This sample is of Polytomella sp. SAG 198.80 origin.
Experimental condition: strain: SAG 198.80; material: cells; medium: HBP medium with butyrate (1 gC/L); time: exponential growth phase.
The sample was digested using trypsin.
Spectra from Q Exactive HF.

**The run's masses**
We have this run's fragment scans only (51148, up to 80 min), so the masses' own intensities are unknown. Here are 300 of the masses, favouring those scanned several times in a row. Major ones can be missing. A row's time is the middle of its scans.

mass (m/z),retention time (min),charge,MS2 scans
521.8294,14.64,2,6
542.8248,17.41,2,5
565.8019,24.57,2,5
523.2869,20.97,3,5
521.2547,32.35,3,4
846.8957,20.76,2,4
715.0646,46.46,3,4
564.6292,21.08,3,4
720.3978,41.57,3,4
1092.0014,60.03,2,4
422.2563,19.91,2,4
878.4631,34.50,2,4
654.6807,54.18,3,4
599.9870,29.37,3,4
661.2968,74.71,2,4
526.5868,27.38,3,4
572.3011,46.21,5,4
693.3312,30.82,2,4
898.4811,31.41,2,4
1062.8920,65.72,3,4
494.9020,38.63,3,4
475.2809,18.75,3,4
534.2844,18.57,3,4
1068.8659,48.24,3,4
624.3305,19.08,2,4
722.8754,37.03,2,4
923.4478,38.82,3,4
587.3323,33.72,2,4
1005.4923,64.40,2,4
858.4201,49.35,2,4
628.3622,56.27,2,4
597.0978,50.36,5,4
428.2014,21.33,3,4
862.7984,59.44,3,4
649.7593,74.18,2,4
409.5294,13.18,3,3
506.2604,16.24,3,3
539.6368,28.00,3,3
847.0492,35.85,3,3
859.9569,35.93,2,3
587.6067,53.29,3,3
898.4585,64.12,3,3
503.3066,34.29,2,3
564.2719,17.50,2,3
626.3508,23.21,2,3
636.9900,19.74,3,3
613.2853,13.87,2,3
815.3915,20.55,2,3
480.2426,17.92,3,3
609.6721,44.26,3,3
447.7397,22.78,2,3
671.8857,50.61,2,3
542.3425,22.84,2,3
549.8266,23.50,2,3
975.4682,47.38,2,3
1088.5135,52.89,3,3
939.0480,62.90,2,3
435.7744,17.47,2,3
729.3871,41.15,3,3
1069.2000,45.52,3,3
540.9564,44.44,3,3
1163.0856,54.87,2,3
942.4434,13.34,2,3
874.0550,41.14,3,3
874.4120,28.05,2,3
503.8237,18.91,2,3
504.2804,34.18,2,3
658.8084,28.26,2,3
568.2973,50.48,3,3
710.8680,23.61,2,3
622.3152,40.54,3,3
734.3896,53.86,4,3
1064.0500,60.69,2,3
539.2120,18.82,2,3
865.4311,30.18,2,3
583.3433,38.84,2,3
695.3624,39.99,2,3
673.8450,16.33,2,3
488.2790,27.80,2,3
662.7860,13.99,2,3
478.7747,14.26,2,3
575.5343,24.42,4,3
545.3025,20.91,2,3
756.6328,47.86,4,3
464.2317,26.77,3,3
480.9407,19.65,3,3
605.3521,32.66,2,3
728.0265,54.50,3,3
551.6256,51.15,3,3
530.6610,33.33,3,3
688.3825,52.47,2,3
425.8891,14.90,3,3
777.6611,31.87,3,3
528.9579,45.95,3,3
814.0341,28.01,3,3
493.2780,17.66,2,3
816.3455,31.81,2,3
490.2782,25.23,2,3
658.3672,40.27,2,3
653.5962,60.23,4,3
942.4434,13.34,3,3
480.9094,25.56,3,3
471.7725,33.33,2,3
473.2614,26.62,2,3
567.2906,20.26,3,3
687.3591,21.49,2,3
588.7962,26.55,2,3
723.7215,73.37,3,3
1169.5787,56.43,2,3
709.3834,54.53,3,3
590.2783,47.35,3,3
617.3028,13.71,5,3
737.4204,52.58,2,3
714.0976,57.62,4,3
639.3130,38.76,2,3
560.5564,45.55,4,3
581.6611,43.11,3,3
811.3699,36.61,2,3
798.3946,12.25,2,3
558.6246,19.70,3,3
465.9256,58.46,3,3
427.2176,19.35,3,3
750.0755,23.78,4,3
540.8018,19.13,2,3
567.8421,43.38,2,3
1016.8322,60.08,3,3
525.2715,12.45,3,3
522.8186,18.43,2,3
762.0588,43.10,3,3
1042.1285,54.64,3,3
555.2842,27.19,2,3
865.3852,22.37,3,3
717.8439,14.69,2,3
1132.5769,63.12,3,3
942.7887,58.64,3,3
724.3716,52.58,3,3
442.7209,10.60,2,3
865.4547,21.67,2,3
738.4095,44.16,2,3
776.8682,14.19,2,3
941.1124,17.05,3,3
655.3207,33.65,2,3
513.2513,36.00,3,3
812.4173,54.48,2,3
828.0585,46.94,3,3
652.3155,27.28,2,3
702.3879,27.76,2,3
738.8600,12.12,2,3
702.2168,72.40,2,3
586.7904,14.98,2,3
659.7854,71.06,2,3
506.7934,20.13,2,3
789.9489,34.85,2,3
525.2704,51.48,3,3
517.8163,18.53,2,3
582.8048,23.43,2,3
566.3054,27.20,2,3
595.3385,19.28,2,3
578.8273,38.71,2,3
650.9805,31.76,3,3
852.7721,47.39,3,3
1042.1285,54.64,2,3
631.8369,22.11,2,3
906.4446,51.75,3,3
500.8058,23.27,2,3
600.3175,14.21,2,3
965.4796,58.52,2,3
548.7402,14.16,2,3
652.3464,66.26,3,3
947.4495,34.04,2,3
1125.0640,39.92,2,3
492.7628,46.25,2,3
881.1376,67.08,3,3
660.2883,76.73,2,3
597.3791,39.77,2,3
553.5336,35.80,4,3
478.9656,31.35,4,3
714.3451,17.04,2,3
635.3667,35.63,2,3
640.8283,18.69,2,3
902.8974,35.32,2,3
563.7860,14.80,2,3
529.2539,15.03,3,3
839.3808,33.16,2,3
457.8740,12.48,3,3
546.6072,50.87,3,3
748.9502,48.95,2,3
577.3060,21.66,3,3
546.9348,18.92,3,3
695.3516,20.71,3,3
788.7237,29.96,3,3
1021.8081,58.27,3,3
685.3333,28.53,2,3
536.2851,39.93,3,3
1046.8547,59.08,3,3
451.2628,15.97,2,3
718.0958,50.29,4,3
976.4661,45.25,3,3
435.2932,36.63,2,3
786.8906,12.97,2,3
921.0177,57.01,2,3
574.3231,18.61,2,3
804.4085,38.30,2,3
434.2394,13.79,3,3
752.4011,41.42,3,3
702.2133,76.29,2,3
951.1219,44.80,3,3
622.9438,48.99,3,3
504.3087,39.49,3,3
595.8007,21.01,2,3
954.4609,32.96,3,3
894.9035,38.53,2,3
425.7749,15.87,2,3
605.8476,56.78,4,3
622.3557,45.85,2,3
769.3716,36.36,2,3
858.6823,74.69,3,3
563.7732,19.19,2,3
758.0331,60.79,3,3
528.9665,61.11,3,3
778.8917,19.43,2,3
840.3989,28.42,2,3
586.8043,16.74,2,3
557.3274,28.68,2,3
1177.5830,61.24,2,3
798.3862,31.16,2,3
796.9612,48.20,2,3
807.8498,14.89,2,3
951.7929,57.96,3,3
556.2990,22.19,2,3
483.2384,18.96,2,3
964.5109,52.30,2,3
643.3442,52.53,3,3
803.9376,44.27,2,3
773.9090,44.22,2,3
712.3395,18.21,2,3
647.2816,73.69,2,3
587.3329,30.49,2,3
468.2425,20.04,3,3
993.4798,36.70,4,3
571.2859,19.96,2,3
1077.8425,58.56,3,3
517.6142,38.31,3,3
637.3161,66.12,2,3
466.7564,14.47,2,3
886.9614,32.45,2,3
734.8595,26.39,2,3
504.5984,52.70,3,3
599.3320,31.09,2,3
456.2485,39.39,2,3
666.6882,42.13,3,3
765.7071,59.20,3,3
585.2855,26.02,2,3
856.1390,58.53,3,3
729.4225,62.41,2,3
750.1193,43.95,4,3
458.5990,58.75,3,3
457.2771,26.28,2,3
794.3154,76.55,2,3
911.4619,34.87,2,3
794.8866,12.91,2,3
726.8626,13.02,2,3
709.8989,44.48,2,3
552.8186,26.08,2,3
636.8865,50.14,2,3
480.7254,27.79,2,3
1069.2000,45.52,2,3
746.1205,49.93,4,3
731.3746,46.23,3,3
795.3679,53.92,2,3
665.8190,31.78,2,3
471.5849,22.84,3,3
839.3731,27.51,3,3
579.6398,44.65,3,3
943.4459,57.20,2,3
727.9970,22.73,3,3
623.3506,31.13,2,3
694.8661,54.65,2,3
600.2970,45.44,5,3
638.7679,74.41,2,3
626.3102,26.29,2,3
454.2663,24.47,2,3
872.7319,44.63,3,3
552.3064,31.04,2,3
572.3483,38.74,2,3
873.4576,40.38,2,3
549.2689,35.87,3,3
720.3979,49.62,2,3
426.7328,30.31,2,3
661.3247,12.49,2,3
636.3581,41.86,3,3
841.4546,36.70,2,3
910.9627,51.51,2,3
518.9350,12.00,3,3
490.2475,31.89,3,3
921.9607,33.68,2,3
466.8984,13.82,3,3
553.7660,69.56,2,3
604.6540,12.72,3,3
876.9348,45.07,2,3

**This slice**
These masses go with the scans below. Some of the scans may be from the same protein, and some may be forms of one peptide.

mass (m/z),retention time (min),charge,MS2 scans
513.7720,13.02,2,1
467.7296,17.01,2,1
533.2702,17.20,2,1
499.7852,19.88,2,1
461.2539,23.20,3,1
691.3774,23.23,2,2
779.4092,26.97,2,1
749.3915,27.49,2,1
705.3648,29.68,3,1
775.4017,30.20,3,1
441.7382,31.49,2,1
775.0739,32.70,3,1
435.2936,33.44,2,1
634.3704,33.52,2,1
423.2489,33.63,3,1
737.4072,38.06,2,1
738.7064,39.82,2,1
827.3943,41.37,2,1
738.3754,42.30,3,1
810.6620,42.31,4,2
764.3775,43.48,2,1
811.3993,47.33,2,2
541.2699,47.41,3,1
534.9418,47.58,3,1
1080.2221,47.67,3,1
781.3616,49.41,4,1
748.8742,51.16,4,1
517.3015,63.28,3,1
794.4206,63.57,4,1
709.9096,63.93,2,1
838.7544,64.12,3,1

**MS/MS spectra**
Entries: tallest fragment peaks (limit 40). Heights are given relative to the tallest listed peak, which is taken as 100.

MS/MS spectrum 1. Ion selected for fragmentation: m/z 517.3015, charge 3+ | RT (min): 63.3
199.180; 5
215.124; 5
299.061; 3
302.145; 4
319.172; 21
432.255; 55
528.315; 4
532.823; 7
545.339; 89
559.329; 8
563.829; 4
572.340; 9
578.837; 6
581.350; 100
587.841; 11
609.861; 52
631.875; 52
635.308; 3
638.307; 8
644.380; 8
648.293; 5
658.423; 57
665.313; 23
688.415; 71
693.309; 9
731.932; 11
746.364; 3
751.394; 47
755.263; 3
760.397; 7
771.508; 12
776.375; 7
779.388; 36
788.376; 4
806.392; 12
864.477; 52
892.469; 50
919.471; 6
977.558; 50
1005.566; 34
Leading candidate: SRHLRNQILDLGK (fair, 80%)
Assigned peaks:
- 545.34: y5
- 658.42: y6
- 731.93: y12(2+)
- 892.47: b7
- 1005.57: b8

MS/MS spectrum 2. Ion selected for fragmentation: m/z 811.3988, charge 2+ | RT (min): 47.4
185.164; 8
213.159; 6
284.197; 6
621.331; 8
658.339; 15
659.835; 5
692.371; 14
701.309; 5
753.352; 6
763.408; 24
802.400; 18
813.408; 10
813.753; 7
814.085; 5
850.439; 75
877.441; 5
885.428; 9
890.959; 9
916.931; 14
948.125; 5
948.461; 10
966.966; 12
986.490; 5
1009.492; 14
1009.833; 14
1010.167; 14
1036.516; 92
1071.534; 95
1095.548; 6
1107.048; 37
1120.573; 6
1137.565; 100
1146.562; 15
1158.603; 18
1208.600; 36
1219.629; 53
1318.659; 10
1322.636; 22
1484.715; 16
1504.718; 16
Leading candidate: GLENATWSAAFDAIR (firm, 99%)
Assigned peaks:
- 621.33: y5
- 692.37: y6
- 763.41: y7
- 850.44: y8
- 1036.52: y9
- 1137.57: y10
- 1208.60: y11
- 1322.64: y12
- 802.40: precursor-H2O(2+)

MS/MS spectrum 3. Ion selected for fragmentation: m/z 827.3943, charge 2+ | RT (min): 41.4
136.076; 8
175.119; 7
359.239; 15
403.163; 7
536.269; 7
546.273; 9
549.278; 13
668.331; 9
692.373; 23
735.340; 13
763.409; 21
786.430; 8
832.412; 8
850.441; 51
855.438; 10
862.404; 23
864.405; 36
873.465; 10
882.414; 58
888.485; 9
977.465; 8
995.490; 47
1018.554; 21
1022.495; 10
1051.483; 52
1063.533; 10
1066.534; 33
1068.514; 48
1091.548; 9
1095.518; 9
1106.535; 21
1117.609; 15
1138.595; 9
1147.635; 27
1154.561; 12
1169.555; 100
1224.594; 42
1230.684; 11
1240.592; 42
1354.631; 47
Against scan 2, this peptide measures about 31.99 Da heavier. Recurring here: that scan's y6, y7 and y8. Shifted by that mass: that scan's y9 to 1068.51, y10 to 1169.56, y11 to 1240.59, y12 to 1354.63.
Leading candidate: GLENATW[+31.9898]SAAFDAIR (good, 90%)
Assigned peaks:
- 175.12: y1
- 359.24: y3
- 692.37: y6
- 763.41: y7
- 850.44: y8
- 1068.51: y9
- 1169.56: y10
- 1240.59: y11
- 1354.63: y12
- 1051.48: y9-NH3

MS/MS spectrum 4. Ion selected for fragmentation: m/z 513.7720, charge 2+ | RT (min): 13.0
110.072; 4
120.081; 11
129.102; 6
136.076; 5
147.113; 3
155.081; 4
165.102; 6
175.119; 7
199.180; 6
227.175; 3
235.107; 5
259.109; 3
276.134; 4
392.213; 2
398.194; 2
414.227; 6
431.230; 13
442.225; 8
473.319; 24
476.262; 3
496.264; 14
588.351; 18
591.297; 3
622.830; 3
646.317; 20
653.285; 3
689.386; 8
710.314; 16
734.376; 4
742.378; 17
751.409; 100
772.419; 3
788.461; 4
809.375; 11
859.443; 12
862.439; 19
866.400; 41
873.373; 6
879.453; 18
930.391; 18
Leading candidate: FQYDGLKR (firm, 99%)
Assigned peaks:
- 175.12: y1
- 473.32: y4
- 588.35: y5
- 751.41: y6
- 276.13: b2
- 734.38: y6-NH3
- 862.44: y7-NH3
- 431.23: y7-H2O(2+)
- 259.11: b2-NH3
- 120.08: imm. F
- 136.08: imm. Y

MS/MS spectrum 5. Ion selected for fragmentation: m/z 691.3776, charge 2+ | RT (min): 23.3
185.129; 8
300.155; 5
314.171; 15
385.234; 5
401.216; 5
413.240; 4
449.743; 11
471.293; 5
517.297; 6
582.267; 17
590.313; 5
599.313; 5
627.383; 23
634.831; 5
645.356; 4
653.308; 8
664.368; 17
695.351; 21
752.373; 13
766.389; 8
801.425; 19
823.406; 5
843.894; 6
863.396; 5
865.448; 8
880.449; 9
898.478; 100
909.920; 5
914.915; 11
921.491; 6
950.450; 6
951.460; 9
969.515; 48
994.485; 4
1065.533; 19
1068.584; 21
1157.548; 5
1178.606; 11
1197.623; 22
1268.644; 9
Leading candidate: LAEVAPHFAEIGK (firm, 99%)
Assigned peaks:
- 517.30: y5
- 664.37: y6
- 801.43: y7
- 401.22: y7(2+)
- 898.48: y8
- 449.74: y8(2+)
- 969.52: y9
- 1068.58: y10
- 1197.62: y11
- 599.31: y11(2+)
- 634.83: y12(2+)
- 185.13: b2
- 314.17: b3
- 413.24: b4
- 865.45: b8
- 1065.53: b10
- 590.31: y11-H2O(2+)
- 300.16: internal-AEV
- 582.27: internal-PHFAE
- 695.35: internal-PHFAEI

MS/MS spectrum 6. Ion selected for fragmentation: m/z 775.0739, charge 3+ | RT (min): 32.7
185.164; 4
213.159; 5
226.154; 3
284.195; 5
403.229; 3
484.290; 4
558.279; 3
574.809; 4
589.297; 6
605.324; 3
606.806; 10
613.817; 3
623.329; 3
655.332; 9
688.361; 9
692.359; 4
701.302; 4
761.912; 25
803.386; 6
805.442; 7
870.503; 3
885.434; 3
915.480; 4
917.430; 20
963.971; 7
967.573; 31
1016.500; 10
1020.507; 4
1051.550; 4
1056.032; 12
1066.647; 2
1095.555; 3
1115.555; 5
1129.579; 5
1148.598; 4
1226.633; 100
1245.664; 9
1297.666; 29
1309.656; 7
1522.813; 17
Leading candidate: VIAISSDDPKAPLVNDVADVER (firm, 99%)
Assigned peaks:
- 403.23: y3
- 589.30: y5
- 688.36: y6
- 803.39: y7
- 917.43: y8
- 1016.50: y9
- 1129.58: y10
- 1226.63: y11
- 613.82: y11(2+)
- 1297.67: y12
- 1522.81: y14
- 761.91: y14(2+)
- 963.97: y18(2+)
- 1020.51: y19(2+)
- 1056.03: y20(2+)
- 213.16: b2
- 284.20: b3
- 185.16: a2
- 226.15: internal-PK

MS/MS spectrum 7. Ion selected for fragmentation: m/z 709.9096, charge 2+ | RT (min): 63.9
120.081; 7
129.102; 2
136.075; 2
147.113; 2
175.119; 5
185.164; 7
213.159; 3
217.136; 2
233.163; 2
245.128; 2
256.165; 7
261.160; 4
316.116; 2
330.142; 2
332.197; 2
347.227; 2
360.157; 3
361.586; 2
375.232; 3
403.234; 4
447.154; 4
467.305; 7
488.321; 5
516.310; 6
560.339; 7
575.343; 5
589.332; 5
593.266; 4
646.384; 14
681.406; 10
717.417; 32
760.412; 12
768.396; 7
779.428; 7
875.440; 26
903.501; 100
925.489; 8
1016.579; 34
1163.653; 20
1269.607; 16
Leading candidate: KYQKNAVALLDR (good, 85%)
Assigned peaks:
- 175.12: y1
- 403.23: y3
- 516.31: y4
- 903.50: b8
- 1016.58: b9
- 136.08: imm. Y

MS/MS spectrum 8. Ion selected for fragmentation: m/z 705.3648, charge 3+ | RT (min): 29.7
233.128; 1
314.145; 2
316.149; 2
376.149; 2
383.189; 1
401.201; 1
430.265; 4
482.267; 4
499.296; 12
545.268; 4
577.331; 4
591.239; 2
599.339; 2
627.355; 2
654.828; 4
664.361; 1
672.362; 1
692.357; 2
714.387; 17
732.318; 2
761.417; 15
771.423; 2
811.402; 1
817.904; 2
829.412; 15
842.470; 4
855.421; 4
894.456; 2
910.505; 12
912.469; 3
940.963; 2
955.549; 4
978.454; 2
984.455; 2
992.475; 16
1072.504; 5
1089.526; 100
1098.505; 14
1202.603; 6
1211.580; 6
Leading candidate: ALSEVVGQQLPYDSQPQVR (firm, 99%)
Assigned peaks:
- 499.30: y4
- 627.36: y5
- 714.39: y6
- 829.41: y7
- 992.48: y8
- 1089.53: y9
- 545.27: y9(2+)
- 1202.60: y10
- 401.20: b4
- 599.34: b6
- 912.47: b9
- 811.40: y7-H2O
- 1072.50: y9-NH3
- 383.19: b4-H2O
- 894.46: b9-H2O
- 314.15: internal-GQQ
- 316.15: internal-SEV
- 376.15: internal-PYD
- 591.24: internal-PYDSQ
Probably mixed in: KSAALNSVAIPANIPPSYVAK, 3+, precursor 704.40. Ions: y6 664.36, b7 672.36, y7 761.42, b9 842.47, b10 955.55

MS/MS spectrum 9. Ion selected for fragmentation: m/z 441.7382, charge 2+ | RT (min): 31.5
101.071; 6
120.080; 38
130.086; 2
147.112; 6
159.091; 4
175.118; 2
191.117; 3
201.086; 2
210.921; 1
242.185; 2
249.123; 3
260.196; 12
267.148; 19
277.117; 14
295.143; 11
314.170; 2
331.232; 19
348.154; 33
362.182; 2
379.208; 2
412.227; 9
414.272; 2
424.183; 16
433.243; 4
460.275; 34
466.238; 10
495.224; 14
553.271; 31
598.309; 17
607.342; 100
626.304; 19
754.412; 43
Leading candidate: GAFFEALK (firm, 98%)
Assigned peaks:
- 147.11: y1
- 260.20: y2
- 331.23: y3
- 460.28: y4
- 607.34: y5
- 754.41: y6
- 130.09: y1-NH3
- 242.19: y2-H2O
- 101.07: a2
- 201.09: internal-EA
- 249.12: internal-FE-CO
- 267.15: internal-FF-CO
- 277.12: internal-FE
- 295.14: internal-FF
- 314.17: internal-EAL
- 348.15: internal-FEA
- 424.18: internal-FFE
- 495.22: internal-AFFE
- 120.08: imm. F
Probably mixed in: RGPEWFSSFGR, 3+, precursor 442.55. Ions: y1 175.12, y3 379.21, y4 466.24, y5 553.27, b5 626.30

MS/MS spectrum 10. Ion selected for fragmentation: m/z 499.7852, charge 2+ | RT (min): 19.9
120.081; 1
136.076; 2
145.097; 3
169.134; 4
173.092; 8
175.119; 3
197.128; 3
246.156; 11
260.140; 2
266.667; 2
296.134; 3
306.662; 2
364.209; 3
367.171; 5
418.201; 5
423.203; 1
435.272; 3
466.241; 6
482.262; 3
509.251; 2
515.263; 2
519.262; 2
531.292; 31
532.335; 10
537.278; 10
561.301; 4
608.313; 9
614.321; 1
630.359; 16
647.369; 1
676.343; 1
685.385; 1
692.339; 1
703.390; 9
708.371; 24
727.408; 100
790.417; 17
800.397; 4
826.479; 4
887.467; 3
Leading candidate: TAVPVLGDAR (firm, 99%)
Assigned peaks:
- 175.12: y1
- 246.16: y2
- 418.20: y4
- 531.29: y5
- 630.36: y6
- 727.41: y7
- 364.21: y7(2+)
- 826.48: y8
- 173.09: b2
- 145.10: a2
- 169.13: internal-VP-CO
- 197.13: internal-VP
- 482.26: internal-PVLGD

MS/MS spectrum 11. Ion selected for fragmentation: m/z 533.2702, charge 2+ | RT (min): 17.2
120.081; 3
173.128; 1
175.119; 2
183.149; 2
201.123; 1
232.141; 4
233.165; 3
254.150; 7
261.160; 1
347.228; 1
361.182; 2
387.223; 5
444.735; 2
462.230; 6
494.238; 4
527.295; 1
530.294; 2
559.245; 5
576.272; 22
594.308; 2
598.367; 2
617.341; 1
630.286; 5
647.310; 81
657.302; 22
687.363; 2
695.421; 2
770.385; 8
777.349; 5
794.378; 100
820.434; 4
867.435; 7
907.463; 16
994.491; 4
Leading candidate: ASLFANTEGR (firm, 99%)
Assigned peaks:
- 175.12: y1
- 232.14: y2
- 361.18: y3
- 462.23: y4
- 576.27: y5
- 647.31: y6
- 794.38: y7
- 907.46: y8
- 994.49: y9
- 559.25: y5-NH3
- 630.29: y6-NH3
- 777.35: y7-NH3
- 254.15: b3-H2O
- 173.13: internal-SL-CO
- 201.12: internal-SL
- 233.17: internal-LF-CO
- 261.16: internal-LF
- 120.08: imm. F

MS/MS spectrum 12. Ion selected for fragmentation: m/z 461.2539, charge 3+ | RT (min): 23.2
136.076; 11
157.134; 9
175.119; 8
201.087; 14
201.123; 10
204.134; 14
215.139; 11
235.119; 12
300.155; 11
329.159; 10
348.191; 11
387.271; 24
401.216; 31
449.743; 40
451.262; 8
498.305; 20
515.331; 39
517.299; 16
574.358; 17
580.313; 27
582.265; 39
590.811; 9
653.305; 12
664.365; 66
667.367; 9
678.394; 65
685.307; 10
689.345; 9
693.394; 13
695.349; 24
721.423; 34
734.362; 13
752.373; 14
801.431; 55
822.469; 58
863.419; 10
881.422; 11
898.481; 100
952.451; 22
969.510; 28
Same neutral mass as scan 5, at another charge and at about the same time. The peaks in common include scan 5's y5, y6, y7, y7(2+), y8, y8(2+) and y9.
Leading candidate: LAEVAPHFAEIGK (firm, 99%)
Assigned peaks:
- 204.13: y2
- 517.30: y5
- 664.37: y6
- 801.43: y7
- 401.22: y7(2+)
- 898.48: y8
- 449.74: y8(2+)
- 969.51: y9
- 590.81: y11-NH3(2+)
- 157.13: a2
- 300.16: internal-AEV
- 582.27: internal-PHFAE
- 695.35: internal-PHFAEI

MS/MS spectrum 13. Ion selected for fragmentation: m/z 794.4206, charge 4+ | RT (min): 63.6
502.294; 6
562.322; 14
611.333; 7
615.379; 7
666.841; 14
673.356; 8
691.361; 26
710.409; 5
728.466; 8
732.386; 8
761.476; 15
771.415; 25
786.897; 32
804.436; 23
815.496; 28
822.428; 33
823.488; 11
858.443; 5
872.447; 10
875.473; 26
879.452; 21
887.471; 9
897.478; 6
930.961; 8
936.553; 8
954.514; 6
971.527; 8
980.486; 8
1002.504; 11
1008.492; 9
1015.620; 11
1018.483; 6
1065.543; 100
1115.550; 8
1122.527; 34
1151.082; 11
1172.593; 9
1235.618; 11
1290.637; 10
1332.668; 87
Leading candidate: VGLVGEKVDLTYAYQHLGADVAALESLASGK (tentative, 60%)
Assigned peaks:
- 562.32: y6
- 691.36: y7
- 804.44: y8
- 875.47: y9
- 887.47: b16(2+)
- 1065.54: b20(2+)
- 673.36: y7-H2O
- 858.44: y9-NH3

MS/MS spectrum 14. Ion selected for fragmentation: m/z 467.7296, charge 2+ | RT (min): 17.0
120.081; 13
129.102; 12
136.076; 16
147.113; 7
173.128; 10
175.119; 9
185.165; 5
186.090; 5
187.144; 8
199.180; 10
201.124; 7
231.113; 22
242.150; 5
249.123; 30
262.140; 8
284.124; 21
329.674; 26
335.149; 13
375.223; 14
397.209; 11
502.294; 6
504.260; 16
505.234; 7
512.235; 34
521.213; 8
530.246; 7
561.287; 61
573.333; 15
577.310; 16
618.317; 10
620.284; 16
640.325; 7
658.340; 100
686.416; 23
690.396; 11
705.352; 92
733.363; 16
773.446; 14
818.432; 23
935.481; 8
Leading candidate: EFPGELDK (firm, 99%)
Assigned peaks:
- 147.11: y1
- 262.14: y2
- 375.22: y3
- 561.29: y5
- 658.34: y6
- 329.67: y6(2+)
- 129.10: y1-H2O
- 640.33: y6-H2O
- 249.12: a2
- 284.12: internal-PGE
- 397.21: internal-PGEL
- 512.24: internal-PGELD
- 120.08: imm. F

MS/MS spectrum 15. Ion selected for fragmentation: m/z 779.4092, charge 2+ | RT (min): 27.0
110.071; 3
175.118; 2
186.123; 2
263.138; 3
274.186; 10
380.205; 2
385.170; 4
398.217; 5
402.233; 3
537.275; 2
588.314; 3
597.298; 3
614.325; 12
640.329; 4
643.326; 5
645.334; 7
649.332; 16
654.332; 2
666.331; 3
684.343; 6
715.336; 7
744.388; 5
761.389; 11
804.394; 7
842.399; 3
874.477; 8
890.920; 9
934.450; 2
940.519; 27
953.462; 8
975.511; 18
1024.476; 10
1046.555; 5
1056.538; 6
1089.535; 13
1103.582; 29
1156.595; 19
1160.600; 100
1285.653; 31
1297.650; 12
Leading candidate: TAVPVLGDAREDWK isolated at M+1 (speculative, 30%)
Assigned peaks:
- 804.39: y6
- 1089.54: y9
- 1285.65: y11
- 643.33: y11(2+)
- 684.34: y12-NH3(2+)

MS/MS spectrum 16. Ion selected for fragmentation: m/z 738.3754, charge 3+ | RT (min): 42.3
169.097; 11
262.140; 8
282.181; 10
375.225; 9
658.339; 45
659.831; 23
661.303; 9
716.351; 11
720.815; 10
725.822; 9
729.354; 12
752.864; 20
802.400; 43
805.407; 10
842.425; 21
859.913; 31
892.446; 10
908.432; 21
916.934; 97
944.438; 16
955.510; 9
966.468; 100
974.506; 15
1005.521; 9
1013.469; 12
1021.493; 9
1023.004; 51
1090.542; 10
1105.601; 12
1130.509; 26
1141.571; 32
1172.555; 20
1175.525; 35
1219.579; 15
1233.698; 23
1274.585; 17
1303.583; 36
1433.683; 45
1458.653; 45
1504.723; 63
Relative to scan 14, the neutral mass is about 1278.66 Da heavier. Recurring here: that scan's y2, y3 and y6.
Leading candidate: APLVNDVADVEREFPGELDK (firm, 99%)
Assigned peaks:
- 262.14: y2
- 375.23: y3
- 658.34: y6
- 805.41: y7
- 1090.54: y9
- 1219.58: y10
- 659.83: y11(2+)
- 1433.68: y12
- 1504.72: y13
- 752.86: y13(2+)
- 802.40: y14(2+)
- 859.91: y15(2+)
- 916.93: y16(2+)
- 966.47: y17(2+)
- 1023.00: y18(2+)
- 169.10: b2
- 282.18: b3
- 908.43: y16-NH3(2+)

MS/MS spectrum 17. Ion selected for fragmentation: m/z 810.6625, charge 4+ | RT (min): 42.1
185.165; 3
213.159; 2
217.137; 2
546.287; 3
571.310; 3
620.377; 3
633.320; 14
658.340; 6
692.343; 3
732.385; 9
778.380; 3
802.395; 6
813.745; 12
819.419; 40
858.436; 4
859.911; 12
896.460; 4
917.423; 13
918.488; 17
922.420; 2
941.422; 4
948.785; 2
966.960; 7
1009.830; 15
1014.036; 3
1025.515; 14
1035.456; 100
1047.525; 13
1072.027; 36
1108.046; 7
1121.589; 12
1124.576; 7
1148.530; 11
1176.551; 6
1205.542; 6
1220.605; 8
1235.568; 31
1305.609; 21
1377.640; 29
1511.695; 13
Against scan 16, the neutral mass is about 1026.52 Da heavier. Recurring here: that scan's y6, y14(2+) and y15(2+).
Leading candidate: VIAISSDDPKAPLVN[+0.9840]DVADVEREFPGELDK (good, 90%)
Assigned peaks:
- 658.34: y6
- 802.40: y14(2+)
- 859.91: y15(2+)
- 917.42: y16(2+)
- 966.96: y17(2+)
- 1072.03: y19(2+)
- 813.75: y22(3+)
- 1009.83: y28(3+)
- 1047.53: y29(3+)
- 213.16: b2
- 185.17: a2

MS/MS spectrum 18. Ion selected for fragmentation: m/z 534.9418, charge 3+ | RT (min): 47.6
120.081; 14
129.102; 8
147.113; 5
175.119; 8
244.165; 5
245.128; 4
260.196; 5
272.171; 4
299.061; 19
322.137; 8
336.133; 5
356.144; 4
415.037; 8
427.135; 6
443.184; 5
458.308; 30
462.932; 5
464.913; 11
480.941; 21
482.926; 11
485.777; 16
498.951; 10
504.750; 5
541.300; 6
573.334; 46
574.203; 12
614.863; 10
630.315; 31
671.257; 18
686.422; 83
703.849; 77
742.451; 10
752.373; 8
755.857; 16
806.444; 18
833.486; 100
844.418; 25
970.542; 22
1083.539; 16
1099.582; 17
Leading candidate: VPFC[+57.0215]EHFLDALVR (firm, 99%)
Assigned peaks:
- 175.12: y1
- 458.31: y4
- 573.33: y5
- 686.42: y6
- 833.49: y7
- 970.54: y8
- 485.78: y8(2+)
- 1099.58: y9
- 630.32: y10(2+)
- 703.85: y11(2+)
- 752.37: y12(2+)
- 245.13: internal-PF
- 427.14: internal-C[+57.0215]EH
- 574.20: internal-FC[+57.0215]EH
- 671.26: internal-PFC[+57.0215]EH
- 120.08: imm. F

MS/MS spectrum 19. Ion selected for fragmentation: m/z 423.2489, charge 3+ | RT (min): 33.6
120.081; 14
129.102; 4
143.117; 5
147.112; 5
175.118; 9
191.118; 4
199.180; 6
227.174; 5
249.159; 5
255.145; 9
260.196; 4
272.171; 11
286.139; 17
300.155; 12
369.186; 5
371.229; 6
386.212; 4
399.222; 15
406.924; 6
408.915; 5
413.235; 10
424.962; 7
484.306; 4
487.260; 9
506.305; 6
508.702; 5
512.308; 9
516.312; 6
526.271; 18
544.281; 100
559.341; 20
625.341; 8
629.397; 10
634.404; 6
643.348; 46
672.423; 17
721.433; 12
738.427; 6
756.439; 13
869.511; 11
Leading candidate: ADVILLVGTNPR (firm, 99%)
Assigned peaks:
- 175.12: y1
- 272.17: y2
- 386.21: y3
- 487.26: y4
- 544.28: y5
- 643.35: y6
- 756.44: y7
- 869.51: y8
- 286.14: b3
- 399.22: b4
- 512.31: b5
- 255.15: y2-NH3
- 369.19: y3-NH3
- 526.27: y5-H2O
- 625.34: y6-H2O
- 738.43: y7-H2O
- 371.23: a4
- 199.18: internal-IL-CO
- 227.17: internal-IL

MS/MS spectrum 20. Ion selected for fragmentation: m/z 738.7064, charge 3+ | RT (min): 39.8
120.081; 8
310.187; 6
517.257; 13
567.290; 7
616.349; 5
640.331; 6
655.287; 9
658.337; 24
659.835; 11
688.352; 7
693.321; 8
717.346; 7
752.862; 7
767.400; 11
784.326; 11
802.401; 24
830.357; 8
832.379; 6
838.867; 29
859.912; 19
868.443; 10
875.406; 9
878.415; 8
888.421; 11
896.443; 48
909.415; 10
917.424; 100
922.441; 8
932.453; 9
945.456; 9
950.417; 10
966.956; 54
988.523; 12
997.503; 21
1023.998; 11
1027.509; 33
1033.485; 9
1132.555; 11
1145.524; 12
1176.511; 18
Against scan 16, the neutral mass is about 0.99 Da heavier. Shared peaks include scan 16's y6, y11(2+), y13(2+), y14(2+) and y15(2+). Moved by the same mass, divided by the ion's charge: scan 16's y16(2+) to 917.42, y17(2+) to 966.96.
Leading candidate: APLVN[+0.9840]DVADVEREFPGELDK (good, 90%)
Assigned peaks:
- 658.34: y6
- 659.84: y11(2+)
- 717.35: y12(2+)
- 752.86: y13(2+)
- 802.40: y14(2+)
- 859.91: y15(2+)
- 917.42: y16(2+)
- 966.96: y17(2+)
- 896.44: b9
- 640.33: y6-H2O
- 878.42: b9-H2O
- 868.44: a9
- 120.08: imm. F

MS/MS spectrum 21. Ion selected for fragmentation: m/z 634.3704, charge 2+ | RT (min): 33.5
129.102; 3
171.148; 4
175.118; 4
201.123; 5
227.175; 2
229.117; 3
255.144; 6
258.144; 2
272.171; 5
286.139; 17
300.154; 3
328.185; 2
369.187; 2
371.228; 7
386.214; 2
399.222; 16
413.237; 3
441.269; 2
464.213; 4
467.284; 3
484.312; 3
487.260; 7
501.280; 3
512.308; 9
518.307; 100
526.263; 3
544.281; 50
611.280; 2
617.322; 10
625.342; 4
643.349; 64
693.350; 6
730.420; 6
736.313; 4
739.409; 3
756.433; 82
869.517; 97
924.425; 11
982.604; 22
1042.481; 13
The same neutral mass as scan 19, in a different charge state and at about the same time. Shared peaks include scan 19's y1, y2, y3, y4, y5, y6, y7 and y8.
Leading candidate: ADVILLVGTNPR (firm, 99%)
Assigned peaks:
- 175.12: y1
- 272.17: y2
- 386.21: y3
- 487.26: y4
- 544.28: y5
- 643.35: y6
- 756.43: y7
- 869.52: y8
- 982.60: y9
- 286.14: b3
- 399.22: b4
- 512.31: b5
- 255.14: y2-NH3
- 369.19: y3-NH3
- 625.34: y6-H2O
- 739.41: y7-NH3
- 258.14: a3
- 371.23: a4
- 484.31: a5
- 227.18: internal-IL
- 328.19: internal-DVI
- 441.27: internal-DVIL

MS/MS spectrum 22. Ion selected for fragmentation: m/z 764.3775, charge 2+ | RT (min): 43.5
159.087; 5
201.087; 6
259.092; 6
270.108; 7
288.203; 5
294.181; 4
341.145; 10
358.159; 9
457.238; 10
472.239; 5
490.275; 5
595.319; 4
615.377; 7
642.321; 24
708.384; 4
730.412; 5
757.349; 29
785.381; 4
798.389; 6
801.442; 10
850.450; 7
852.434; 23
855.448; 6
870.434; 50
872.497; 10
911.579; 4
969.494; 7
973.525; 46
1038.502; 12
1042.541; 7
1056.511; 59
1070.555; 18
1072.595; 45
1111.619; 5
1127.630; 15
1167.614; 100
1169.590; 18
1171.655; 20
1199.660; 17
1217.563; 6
Leading candidate: AESALWLN[+0.9840]GQYFK (firm, 99%)
Assigned peaks:
- 294.18: y2
- 457.24: y3
- 642.32: y5
- 757.35: y6
- 870.43: y7
- 1056.51: y8
- 1169.59: y9
- 201.09: b2
- 472.24: b5
- 270.11: b3-H2O
- 341.15: b4-H2O

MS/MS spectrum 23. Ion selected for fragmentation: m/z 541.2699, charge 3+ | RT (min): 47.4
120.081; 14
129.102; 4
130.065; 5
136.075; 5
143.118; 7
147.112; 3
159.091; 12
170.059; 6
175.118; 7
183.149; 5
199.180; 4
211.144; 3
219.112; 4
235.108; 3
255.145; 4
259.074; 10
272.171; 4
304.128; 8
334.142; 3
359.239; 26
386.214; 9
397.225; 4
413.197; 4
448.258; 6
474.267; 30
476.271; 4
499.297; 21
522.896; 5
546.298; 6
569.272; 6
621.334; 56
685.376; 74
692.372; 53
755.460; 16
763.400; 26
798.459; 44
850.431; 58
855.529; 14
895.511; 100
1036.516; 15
Same neutral mass as scan 2, at another charge and at about the same time. Recurring here: that scan's y5, y6, y7, y8 and y9.
Leading candidate: GLENATWSAAFDAIR (firm, 99%)
Assigned peaks:
- 175.12: y1
- 359.24: y3
- 474.27: y4
- 621.33: y5
- 692.37: y6
- 763.40: y7
- 850.43: y8
- 1036.52: y9
- 143.12: a2
- 219.11: internal-AF
- 120.08: imm. F
- 159.09: imm. W

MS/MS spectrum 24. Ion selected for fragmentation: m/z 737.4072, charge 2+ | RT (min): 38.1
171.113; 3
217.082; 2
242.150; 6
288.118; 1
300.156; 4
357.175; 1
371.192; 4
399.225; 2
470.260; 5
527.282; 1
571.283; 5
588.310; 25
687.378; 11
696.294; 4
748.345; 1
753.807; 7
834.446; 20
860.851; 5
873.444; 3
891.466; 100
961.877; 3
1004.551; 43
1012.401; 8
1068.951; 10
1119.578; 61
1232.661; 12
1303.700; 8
Leading candidate: VAALDIGFVPSASAR (firm, 99%)
Assigned peaks:
- 588.31: y6
- 687.38: y7
- 834.45: y8
- 891.47: y9
- 1004.55: y10
- 1119.58: y11
- 1232.66: y12
- 1303.70: y13
- 171.11: b2
- 242.15: b3
- 470.26: b5
- 571.28: y6-NH3
- 300.16: internal-ALD
- 371.19: internal-AALD
- 399.23: internal-LDIG

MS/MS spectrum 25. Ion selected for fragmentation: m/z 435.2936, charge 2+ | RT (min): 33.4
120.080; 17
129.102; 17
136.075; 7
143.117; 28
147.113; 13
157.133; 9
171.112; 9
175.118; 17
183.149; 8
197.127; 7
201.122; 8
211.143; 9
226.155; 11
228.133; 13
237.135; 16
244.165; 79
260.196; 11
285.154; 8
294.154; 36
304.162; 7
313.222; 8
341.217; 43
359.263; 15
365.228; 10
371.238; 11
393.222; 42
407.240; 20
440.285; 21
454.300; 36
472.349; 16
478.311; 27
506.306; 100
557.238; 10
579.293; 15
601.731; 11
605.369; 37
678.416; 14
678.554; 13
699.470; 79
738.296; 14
Leading candidate: AVNLLVLK (firm, 99%)
Assigned peaks:
- 147.11: y1
- 260.20: y2
- 359.26: y3
- 472.35: y4
- 699.47: y6
- 171.11: b2
- 285.15: b3
- 129.10: y1-H2O
- 143.12: a2
- 341.22: internal-NLL
- 440.29: internal-VNLL
Probably mixed in: VHGVLVQLPLPK, 3+, precursor 433.94. Ions: b2 237.14, y2 244.17, b3 294.15, b4 393.22, y4 454.30, b5 506.31

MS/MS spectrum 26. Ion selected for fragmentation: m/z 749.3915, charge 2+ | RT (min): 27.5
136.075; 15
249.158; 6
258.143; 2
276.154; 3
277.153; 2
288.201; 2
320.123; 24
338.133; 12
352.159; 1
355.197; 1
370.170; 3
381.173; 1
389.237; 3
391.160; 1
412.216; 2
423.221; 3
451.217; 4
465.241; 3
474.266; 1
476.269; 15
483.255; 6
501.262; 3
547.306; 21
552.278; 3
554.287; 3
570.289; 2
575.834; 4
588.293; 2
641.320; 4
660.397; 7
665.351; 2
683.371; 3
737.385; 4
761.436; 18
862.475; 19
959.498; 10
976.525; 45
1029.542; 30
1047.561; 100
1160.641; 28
Leading candidate: SSYIANTTIASIEK (firm, 99%)
Assigned peaks:
- 276.15: y2
- 389.24: y3
- 476.27: y4
- 547.31: y5
- 761.44: y7
- 862.48: y8
- 976.53: y9
- 1047.56: y10
- 1160.64: y11
- 338.13: b3
- 451.22: b4
- 258.14: y2-H2O
- 959.50: y9-NH3
- 1029.54: y10-H2O
- 320.12: b3-H2O
- 423.22: a4
- 249.16: internal-YI-CO
- 277.15: internal-YI
- 136.08: imm. Y

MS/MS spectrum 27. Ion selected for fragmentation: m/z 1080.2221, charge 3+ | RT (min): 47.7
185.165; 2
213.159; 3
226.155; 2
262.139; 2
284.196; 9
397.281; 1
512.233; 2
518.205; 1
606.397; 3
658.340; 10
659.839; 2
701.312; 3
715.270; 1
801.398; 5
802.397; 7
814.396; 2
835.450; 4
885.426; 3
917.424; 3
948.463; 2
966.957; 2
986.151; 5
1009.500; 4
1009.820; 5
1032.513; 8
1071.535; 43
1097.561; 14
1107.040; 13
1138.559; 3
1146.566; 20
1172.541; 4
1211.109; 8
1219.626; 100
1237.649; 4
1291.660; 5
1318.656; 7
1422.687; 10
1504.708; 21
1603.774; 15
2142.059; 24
Relative to scan 17, this peptide measures about 0.98 Da lighter. The peaks in common include scan 17's b2, y6 and y14(2+). Shifted by that mass, divided by the ion's charge: scan 17's y19(2+) to 1071.54, y28(3+) to 1009.50.
Leading candidate: VIAISSDDPKAPLVNDVADVEREFPGELDK (good, 90%)
Assigned peaks:
- 262.14: y2
- 658.34: y6
- 1318.66: y11
- 659.84: y11(2+)
- 1504.71: y13
- 1603.77: y14
- 802.40: y14(2+)
- 2142.06: y19
- 1071.54: y19(2+)
- 1107.04: y20(2+)
- 1219.63: y22(2+)
- 1009.50: y28(3+)
- 213.16: b2
- 284.20: b3
- 397.28: b4
- 801.40: b8
- 917.42: y8-NH3
- 1211.11: y22-NH3(2+)
- 185.17: a2
- 226.16: internal-PK
- 512.23: internal-PGELD
- 606.40: internal-PKAPLV

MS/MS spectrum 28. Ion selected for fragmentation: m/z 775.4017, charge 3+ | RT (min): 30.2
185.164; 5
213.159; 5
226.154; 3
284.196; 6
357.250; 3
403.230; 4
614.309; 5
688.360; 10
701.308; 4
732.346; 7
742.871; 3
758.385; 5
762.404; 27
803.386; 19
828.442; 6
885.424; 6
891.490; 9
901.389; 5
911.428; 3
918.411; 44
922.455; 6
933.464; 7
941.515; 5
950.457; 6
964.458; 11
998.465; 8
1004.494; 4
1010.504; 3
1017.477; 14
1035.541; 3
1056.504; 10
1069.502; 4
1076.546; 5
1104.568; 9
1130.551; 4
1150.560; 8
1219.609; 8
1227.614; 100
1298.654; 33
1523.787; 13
Compared with scan 6, the neutral mass is about 0.98 Da heavier. Recurring here: scan 6's b2, b3, y3, y6 and y7. Moved by the same mass, divided by the ion's charge: scan 6's y8 to 918.41, y9 to 1017.48, y10 to 1130.55, y11 to 1227.61, y11(2+) to 614.31.
Leading candidate: VIAISSDDPKAPLVN[+0.9840]DVADVER (firm, 99%)
Assigned peaks:
- 403.23: y3
- 688.36: y6
- 803.39: y7
- 918.41: y8
- 1017.48: y9
- 1130.55: y10
- 1227.61: y11
- 614.31: y11(2+)
- 1298.65: y12
- 1523.79: y14
- 762.40: y14(2+)
- 964.46: y18(2+)
- 213.16: b2
- 284.20: b3
- 901.39: y8-NH3
- 185.16: a2
- 226.15: internal-PK

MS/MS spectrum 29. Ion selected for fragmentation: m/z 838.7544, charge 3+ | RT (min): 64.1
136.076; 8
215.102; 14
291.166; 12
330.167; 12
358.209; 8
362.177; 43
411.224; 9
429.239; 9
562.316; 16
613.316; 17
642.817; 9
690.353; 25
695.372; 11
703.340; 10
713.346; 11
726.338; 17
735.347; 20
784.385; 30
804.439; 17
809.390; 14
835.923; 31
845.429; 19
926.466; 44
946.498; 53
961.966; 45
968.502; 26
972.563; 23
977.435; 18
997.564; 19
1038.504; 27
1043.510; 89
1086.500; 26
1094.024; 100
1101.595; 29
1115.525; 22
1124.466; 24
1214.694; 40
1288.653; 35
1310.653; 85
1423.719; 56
Leading candidate: VDLTYAYQHLGADVAALESLASGK, carrying a sodium ion in place of a proton (+21.982 Da) at an undetermined site (good, 90%)
Assigned peaks:
- 291.17: y3
- 562.32: y6
- 713.35: y7
- 968.50: y10
- 1310.65: y14
- 1423.72: y15
- 926.47: y18(2+)
- 961.97: y19(2+)
- 1043.51: y20(2+)
- 1094.02: y21(2+)
- 215.10: b2
- 429.24: b4
- 809.39: b15(2+)
- 411.22: b4-H2O
- 835.92: b16-H2O(2+)
- 330.17: internal-DLT
- 136.08: imm. Y

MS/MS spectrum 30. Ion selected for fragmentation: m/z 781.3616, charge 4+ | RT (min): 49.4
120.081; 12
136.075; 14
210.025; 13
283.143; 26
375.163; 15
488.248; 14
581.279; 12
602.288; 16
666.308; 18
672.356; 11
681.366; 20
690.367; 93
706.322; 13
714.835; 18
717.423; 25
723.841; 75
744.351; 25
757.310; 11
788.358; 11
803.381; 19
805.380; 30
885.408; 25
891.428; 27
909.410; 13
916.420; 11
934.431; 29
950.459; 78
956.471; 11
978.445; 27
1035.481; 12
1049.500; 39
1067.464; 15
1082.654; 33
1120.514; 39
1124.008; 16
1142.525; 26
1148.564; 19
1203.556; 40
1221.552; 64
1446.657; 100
Leading candidate: FYPYNINWNYGMLPQTWEDPAHTHK (good, 90%)
Assigned peaks:
- 690.37: y6
- 805.38: y7
- 934.43: y8
- 1120.51: y9
- 1221.55: y10
- 1446.66: y12
- 723.84: y12(2+)
- 672.36: y6-H2O
- 788.36: y7-NH3
- 916.42: y8-H2O
- 1203.56: y10-H2O
- 602.29: y10-H2O(2+)
- 666.31: y11-H2O(2+)
- 714.84: y12-H2O(2+)
- 283.14: a2
- 375.16: internal-PYN
- 488.25: internal-PYNI
- 757.31: internal-PQTWED
- 120.08: imm. F
- 136.08: imm. Y

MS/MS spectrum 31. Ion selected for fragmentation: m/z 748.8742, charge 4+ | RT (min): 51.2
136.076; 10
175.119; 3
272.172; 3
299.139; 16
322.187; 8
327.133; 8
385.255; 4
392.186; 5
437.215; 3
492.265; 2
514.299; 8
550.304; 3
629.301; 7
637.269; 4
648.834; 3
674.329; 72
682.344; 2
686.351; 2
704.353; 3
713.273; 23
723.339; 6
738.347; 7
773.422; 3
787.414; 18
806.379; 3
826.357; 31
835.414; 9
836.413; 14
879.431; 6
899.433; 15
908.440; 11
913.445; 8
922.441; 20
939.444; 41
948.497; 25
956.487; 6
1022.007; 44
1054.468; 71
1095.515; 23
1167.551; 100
Leading candidate: VVSPWHEIPLFNHDGSLNYIC[+57.0215]EIPR (good, 90%)
Assigned peaks:
- 175.12: y1
- 272.17: y2
- 385.26: y3
- 514.30: y4
- 674.33: y5
- 787.41: y6
- 835.41: b7
- 948.50: b8
- 836.41: b14(2+)
- 908.44: b16(2+)
- 1022.01: b18(2+)
- 899.43: b16-H2O(2+)
- 136.08: imm. Y

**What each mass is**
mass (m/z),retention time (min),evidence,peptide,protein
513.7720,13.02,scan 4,FQYDGLKR,4Fe-4S Mo/W bis-MGD-type domain-containing protein (A0A7S0YAQ0)
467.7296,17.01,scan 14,EFPGELDK,inorganic diphosphatase (A0A7S0YIG5)
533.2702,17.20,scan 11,ASLFANTEGR,4Fe-4S Mo/W bis-MGD-type domain-containing protein (A0A7S0YAQ0)
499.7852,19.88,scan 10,TAVPVLGDAR,4Fe-4S Mo/W bis-MGD-type domain-containing protein (A0A7S0YAQ0)
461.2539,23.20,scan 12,LAEVAPHFAEIGK,4Fe-4S Mo/W bis-MGD-type domain-containing protein (A0A7S0YAQ0)
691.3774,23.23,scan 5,LAEVAPHFAEIGK,4Fe-4S Mo/W bis-MGD-type domain-containing protein (A0A7S0YAQ0)
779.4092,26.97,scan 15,TAVPVLGDAREDWK isolated at M+1 (only a guess),"4Fe-4S Mo/W bis-MGD-type domain-containing protein (A0A7S0YAQ0), if the peptide is right"
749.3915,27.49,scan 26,SSYIANTTIASIEK,4Fe-4S Mo/W bis-MGD-type domain-containing protein (A0A7S0YAQ0)
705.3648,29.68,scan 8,ALSEVVGQQLPYDSQPQVR,4Fe-4S Mo/W bis-MGD-type domain-containing protein (A0A7S0YAQ0)
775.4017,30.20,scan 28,VIAISSDDPKAPLVN[+0.9840]DVADVER,inorganic diphosphatase (A0A7S0YIG5)
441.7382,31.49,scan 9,GAFFEALK,4Fe-4S Mo/W bis-MGD-type domain-containing protein (A0A7S0YAQ0)
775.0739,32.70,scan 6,VIAISSDDPKAPLVNDVADVER,inorganic diphosphatase (A0A7S0YIG5)
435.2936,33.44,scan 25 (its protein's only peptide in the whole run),AVNLLVLK,Uncharacterized protein (A0A7S0YMN4) (rests on one peptide)
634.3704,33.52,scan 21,ADVILLVGTNPR,4Fe-4S Mo/W bis-MGD-type domain-containing protein (A0A7S0YAQ0)
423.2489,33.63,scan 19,ADVILLVGTNPR,4Fe-4S Mo/W bis-MGD-type domain-containing protein (A0A7S0YAQ0)
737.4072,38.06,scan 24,VAALDIGFVPSASAR,4Fe-4S Mo/W bis-MGD-type domain-containing protein (A0A7S0YAQ0)
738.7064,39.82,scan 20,APLVN[+0.9840]DVADVEREFPGELDK,inorganic diphosphatase (A0A7S0YIG5)
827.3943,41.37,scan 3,GLENATW[+31.9898]SAAFDAIR,4Fe-4S Mo/W bis-MGD-type domain-containing protein (A0A7S0YAQ0)
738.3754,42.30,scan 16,APLVNDVADVEREFPGELDK,inorganic diphosphatase (A0A7S0YIG5)
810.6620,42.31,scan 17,VIAISSDDPKAPLVN[+0.9840]DVADVEREFPGELDK,inorganic diphosphatase (A0A7S0YIG5)
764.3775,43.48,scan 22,AESALWLN[+0.9840]GQYFK,4Fe-4S Mo/W bis-MGD-type domain-containing protein (A0A7S0YAQ0)
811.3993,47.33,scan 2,GLENATWSAAFDAIR,4Fe-4S Mo/W bis-MGD-type domain-containing protein (A0A7S0YAQ0)
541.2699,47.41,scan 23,GLENATWSAAFDAIR,4Fe-4S Mo/W bis-MGD-type domain-containing protein (A0A7S0YAQ0)
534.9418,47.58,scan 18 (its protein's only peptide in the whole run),VPFC[+57.0215]EHFLDALVR,Nudix hydrolase domain-containing protein (A0A7S0VFH7) (rests on one peptide)
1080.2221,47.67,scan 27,VIAISSDDPKAPLVNDVADVEREFPGELDK,inorganic diphosphatase (A0A7S0YIG5)
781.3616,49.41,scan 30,FYPYNINWNYGMLPQTWEDPAHTHK,inorganic diphosphatase (A0A7S0YIG5)
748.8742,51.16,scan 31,VVSPWHEIPLFNHDGSLNYIC[+57.0215]EIPR,inorganic diphosphatase (A0A7S0YIG5)
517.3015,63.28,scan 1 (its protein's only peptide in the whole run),SRHLRNQILDLGK (uncertain),"Uncharacterized protein (A0A7S0YTB3), if the peptide is right (rests on one peptide)"
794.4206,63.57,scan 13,VGLVGEKVDLTYAYQHLGADVAALESLASGK (uncertain),"4Fe-4S Mo/W bis-MGD-type domain-containing protein (A0A7S0YAQ0), if the peptide is right"
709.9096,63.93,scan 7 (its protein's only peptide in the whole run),KYQKNAVALLDR,Uncharacterized protein (A0A7S0VGP6) (rests on one peptide)
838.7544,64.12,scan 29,VDLTYAYQHLGADVAALESLASGK with a sodium ion in place of a proton (+21.982 Da) (unlocalised),4Fe-4S Mo/W bis-MGD-type domain-containing protein (A0A7S0YAQ0)

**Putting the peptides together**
- Scans 2, 3, 4, 5, 8, 9, 10, 11, 12, 19, 21, 22, 23, 24, 26 and 29: 12 peptides of 4Fe-4S Mo/W bis-MGD-type domain-containing protein (PPAR00522_LOCUS2517, A0A7S0YAQ0, Polytomella parva). These scans cover residues 29-36, 49-63, 117-142, 169-200, 253-267, 322-331, 337-346, 354-372 and 375-400 of its 445 residues. Scans 13 and 15 may belong here too.
- Scans 6, 14, 16, 17, 20, 27, 28, 30 and 31: 6 peptides of inorganic diphosphatase (PPAR00522_LOCUS8667, A0A7S0YIG5, Polytomella parva). These scans cover residues 70-94, 122-146 and 193-222 of its 281 residues.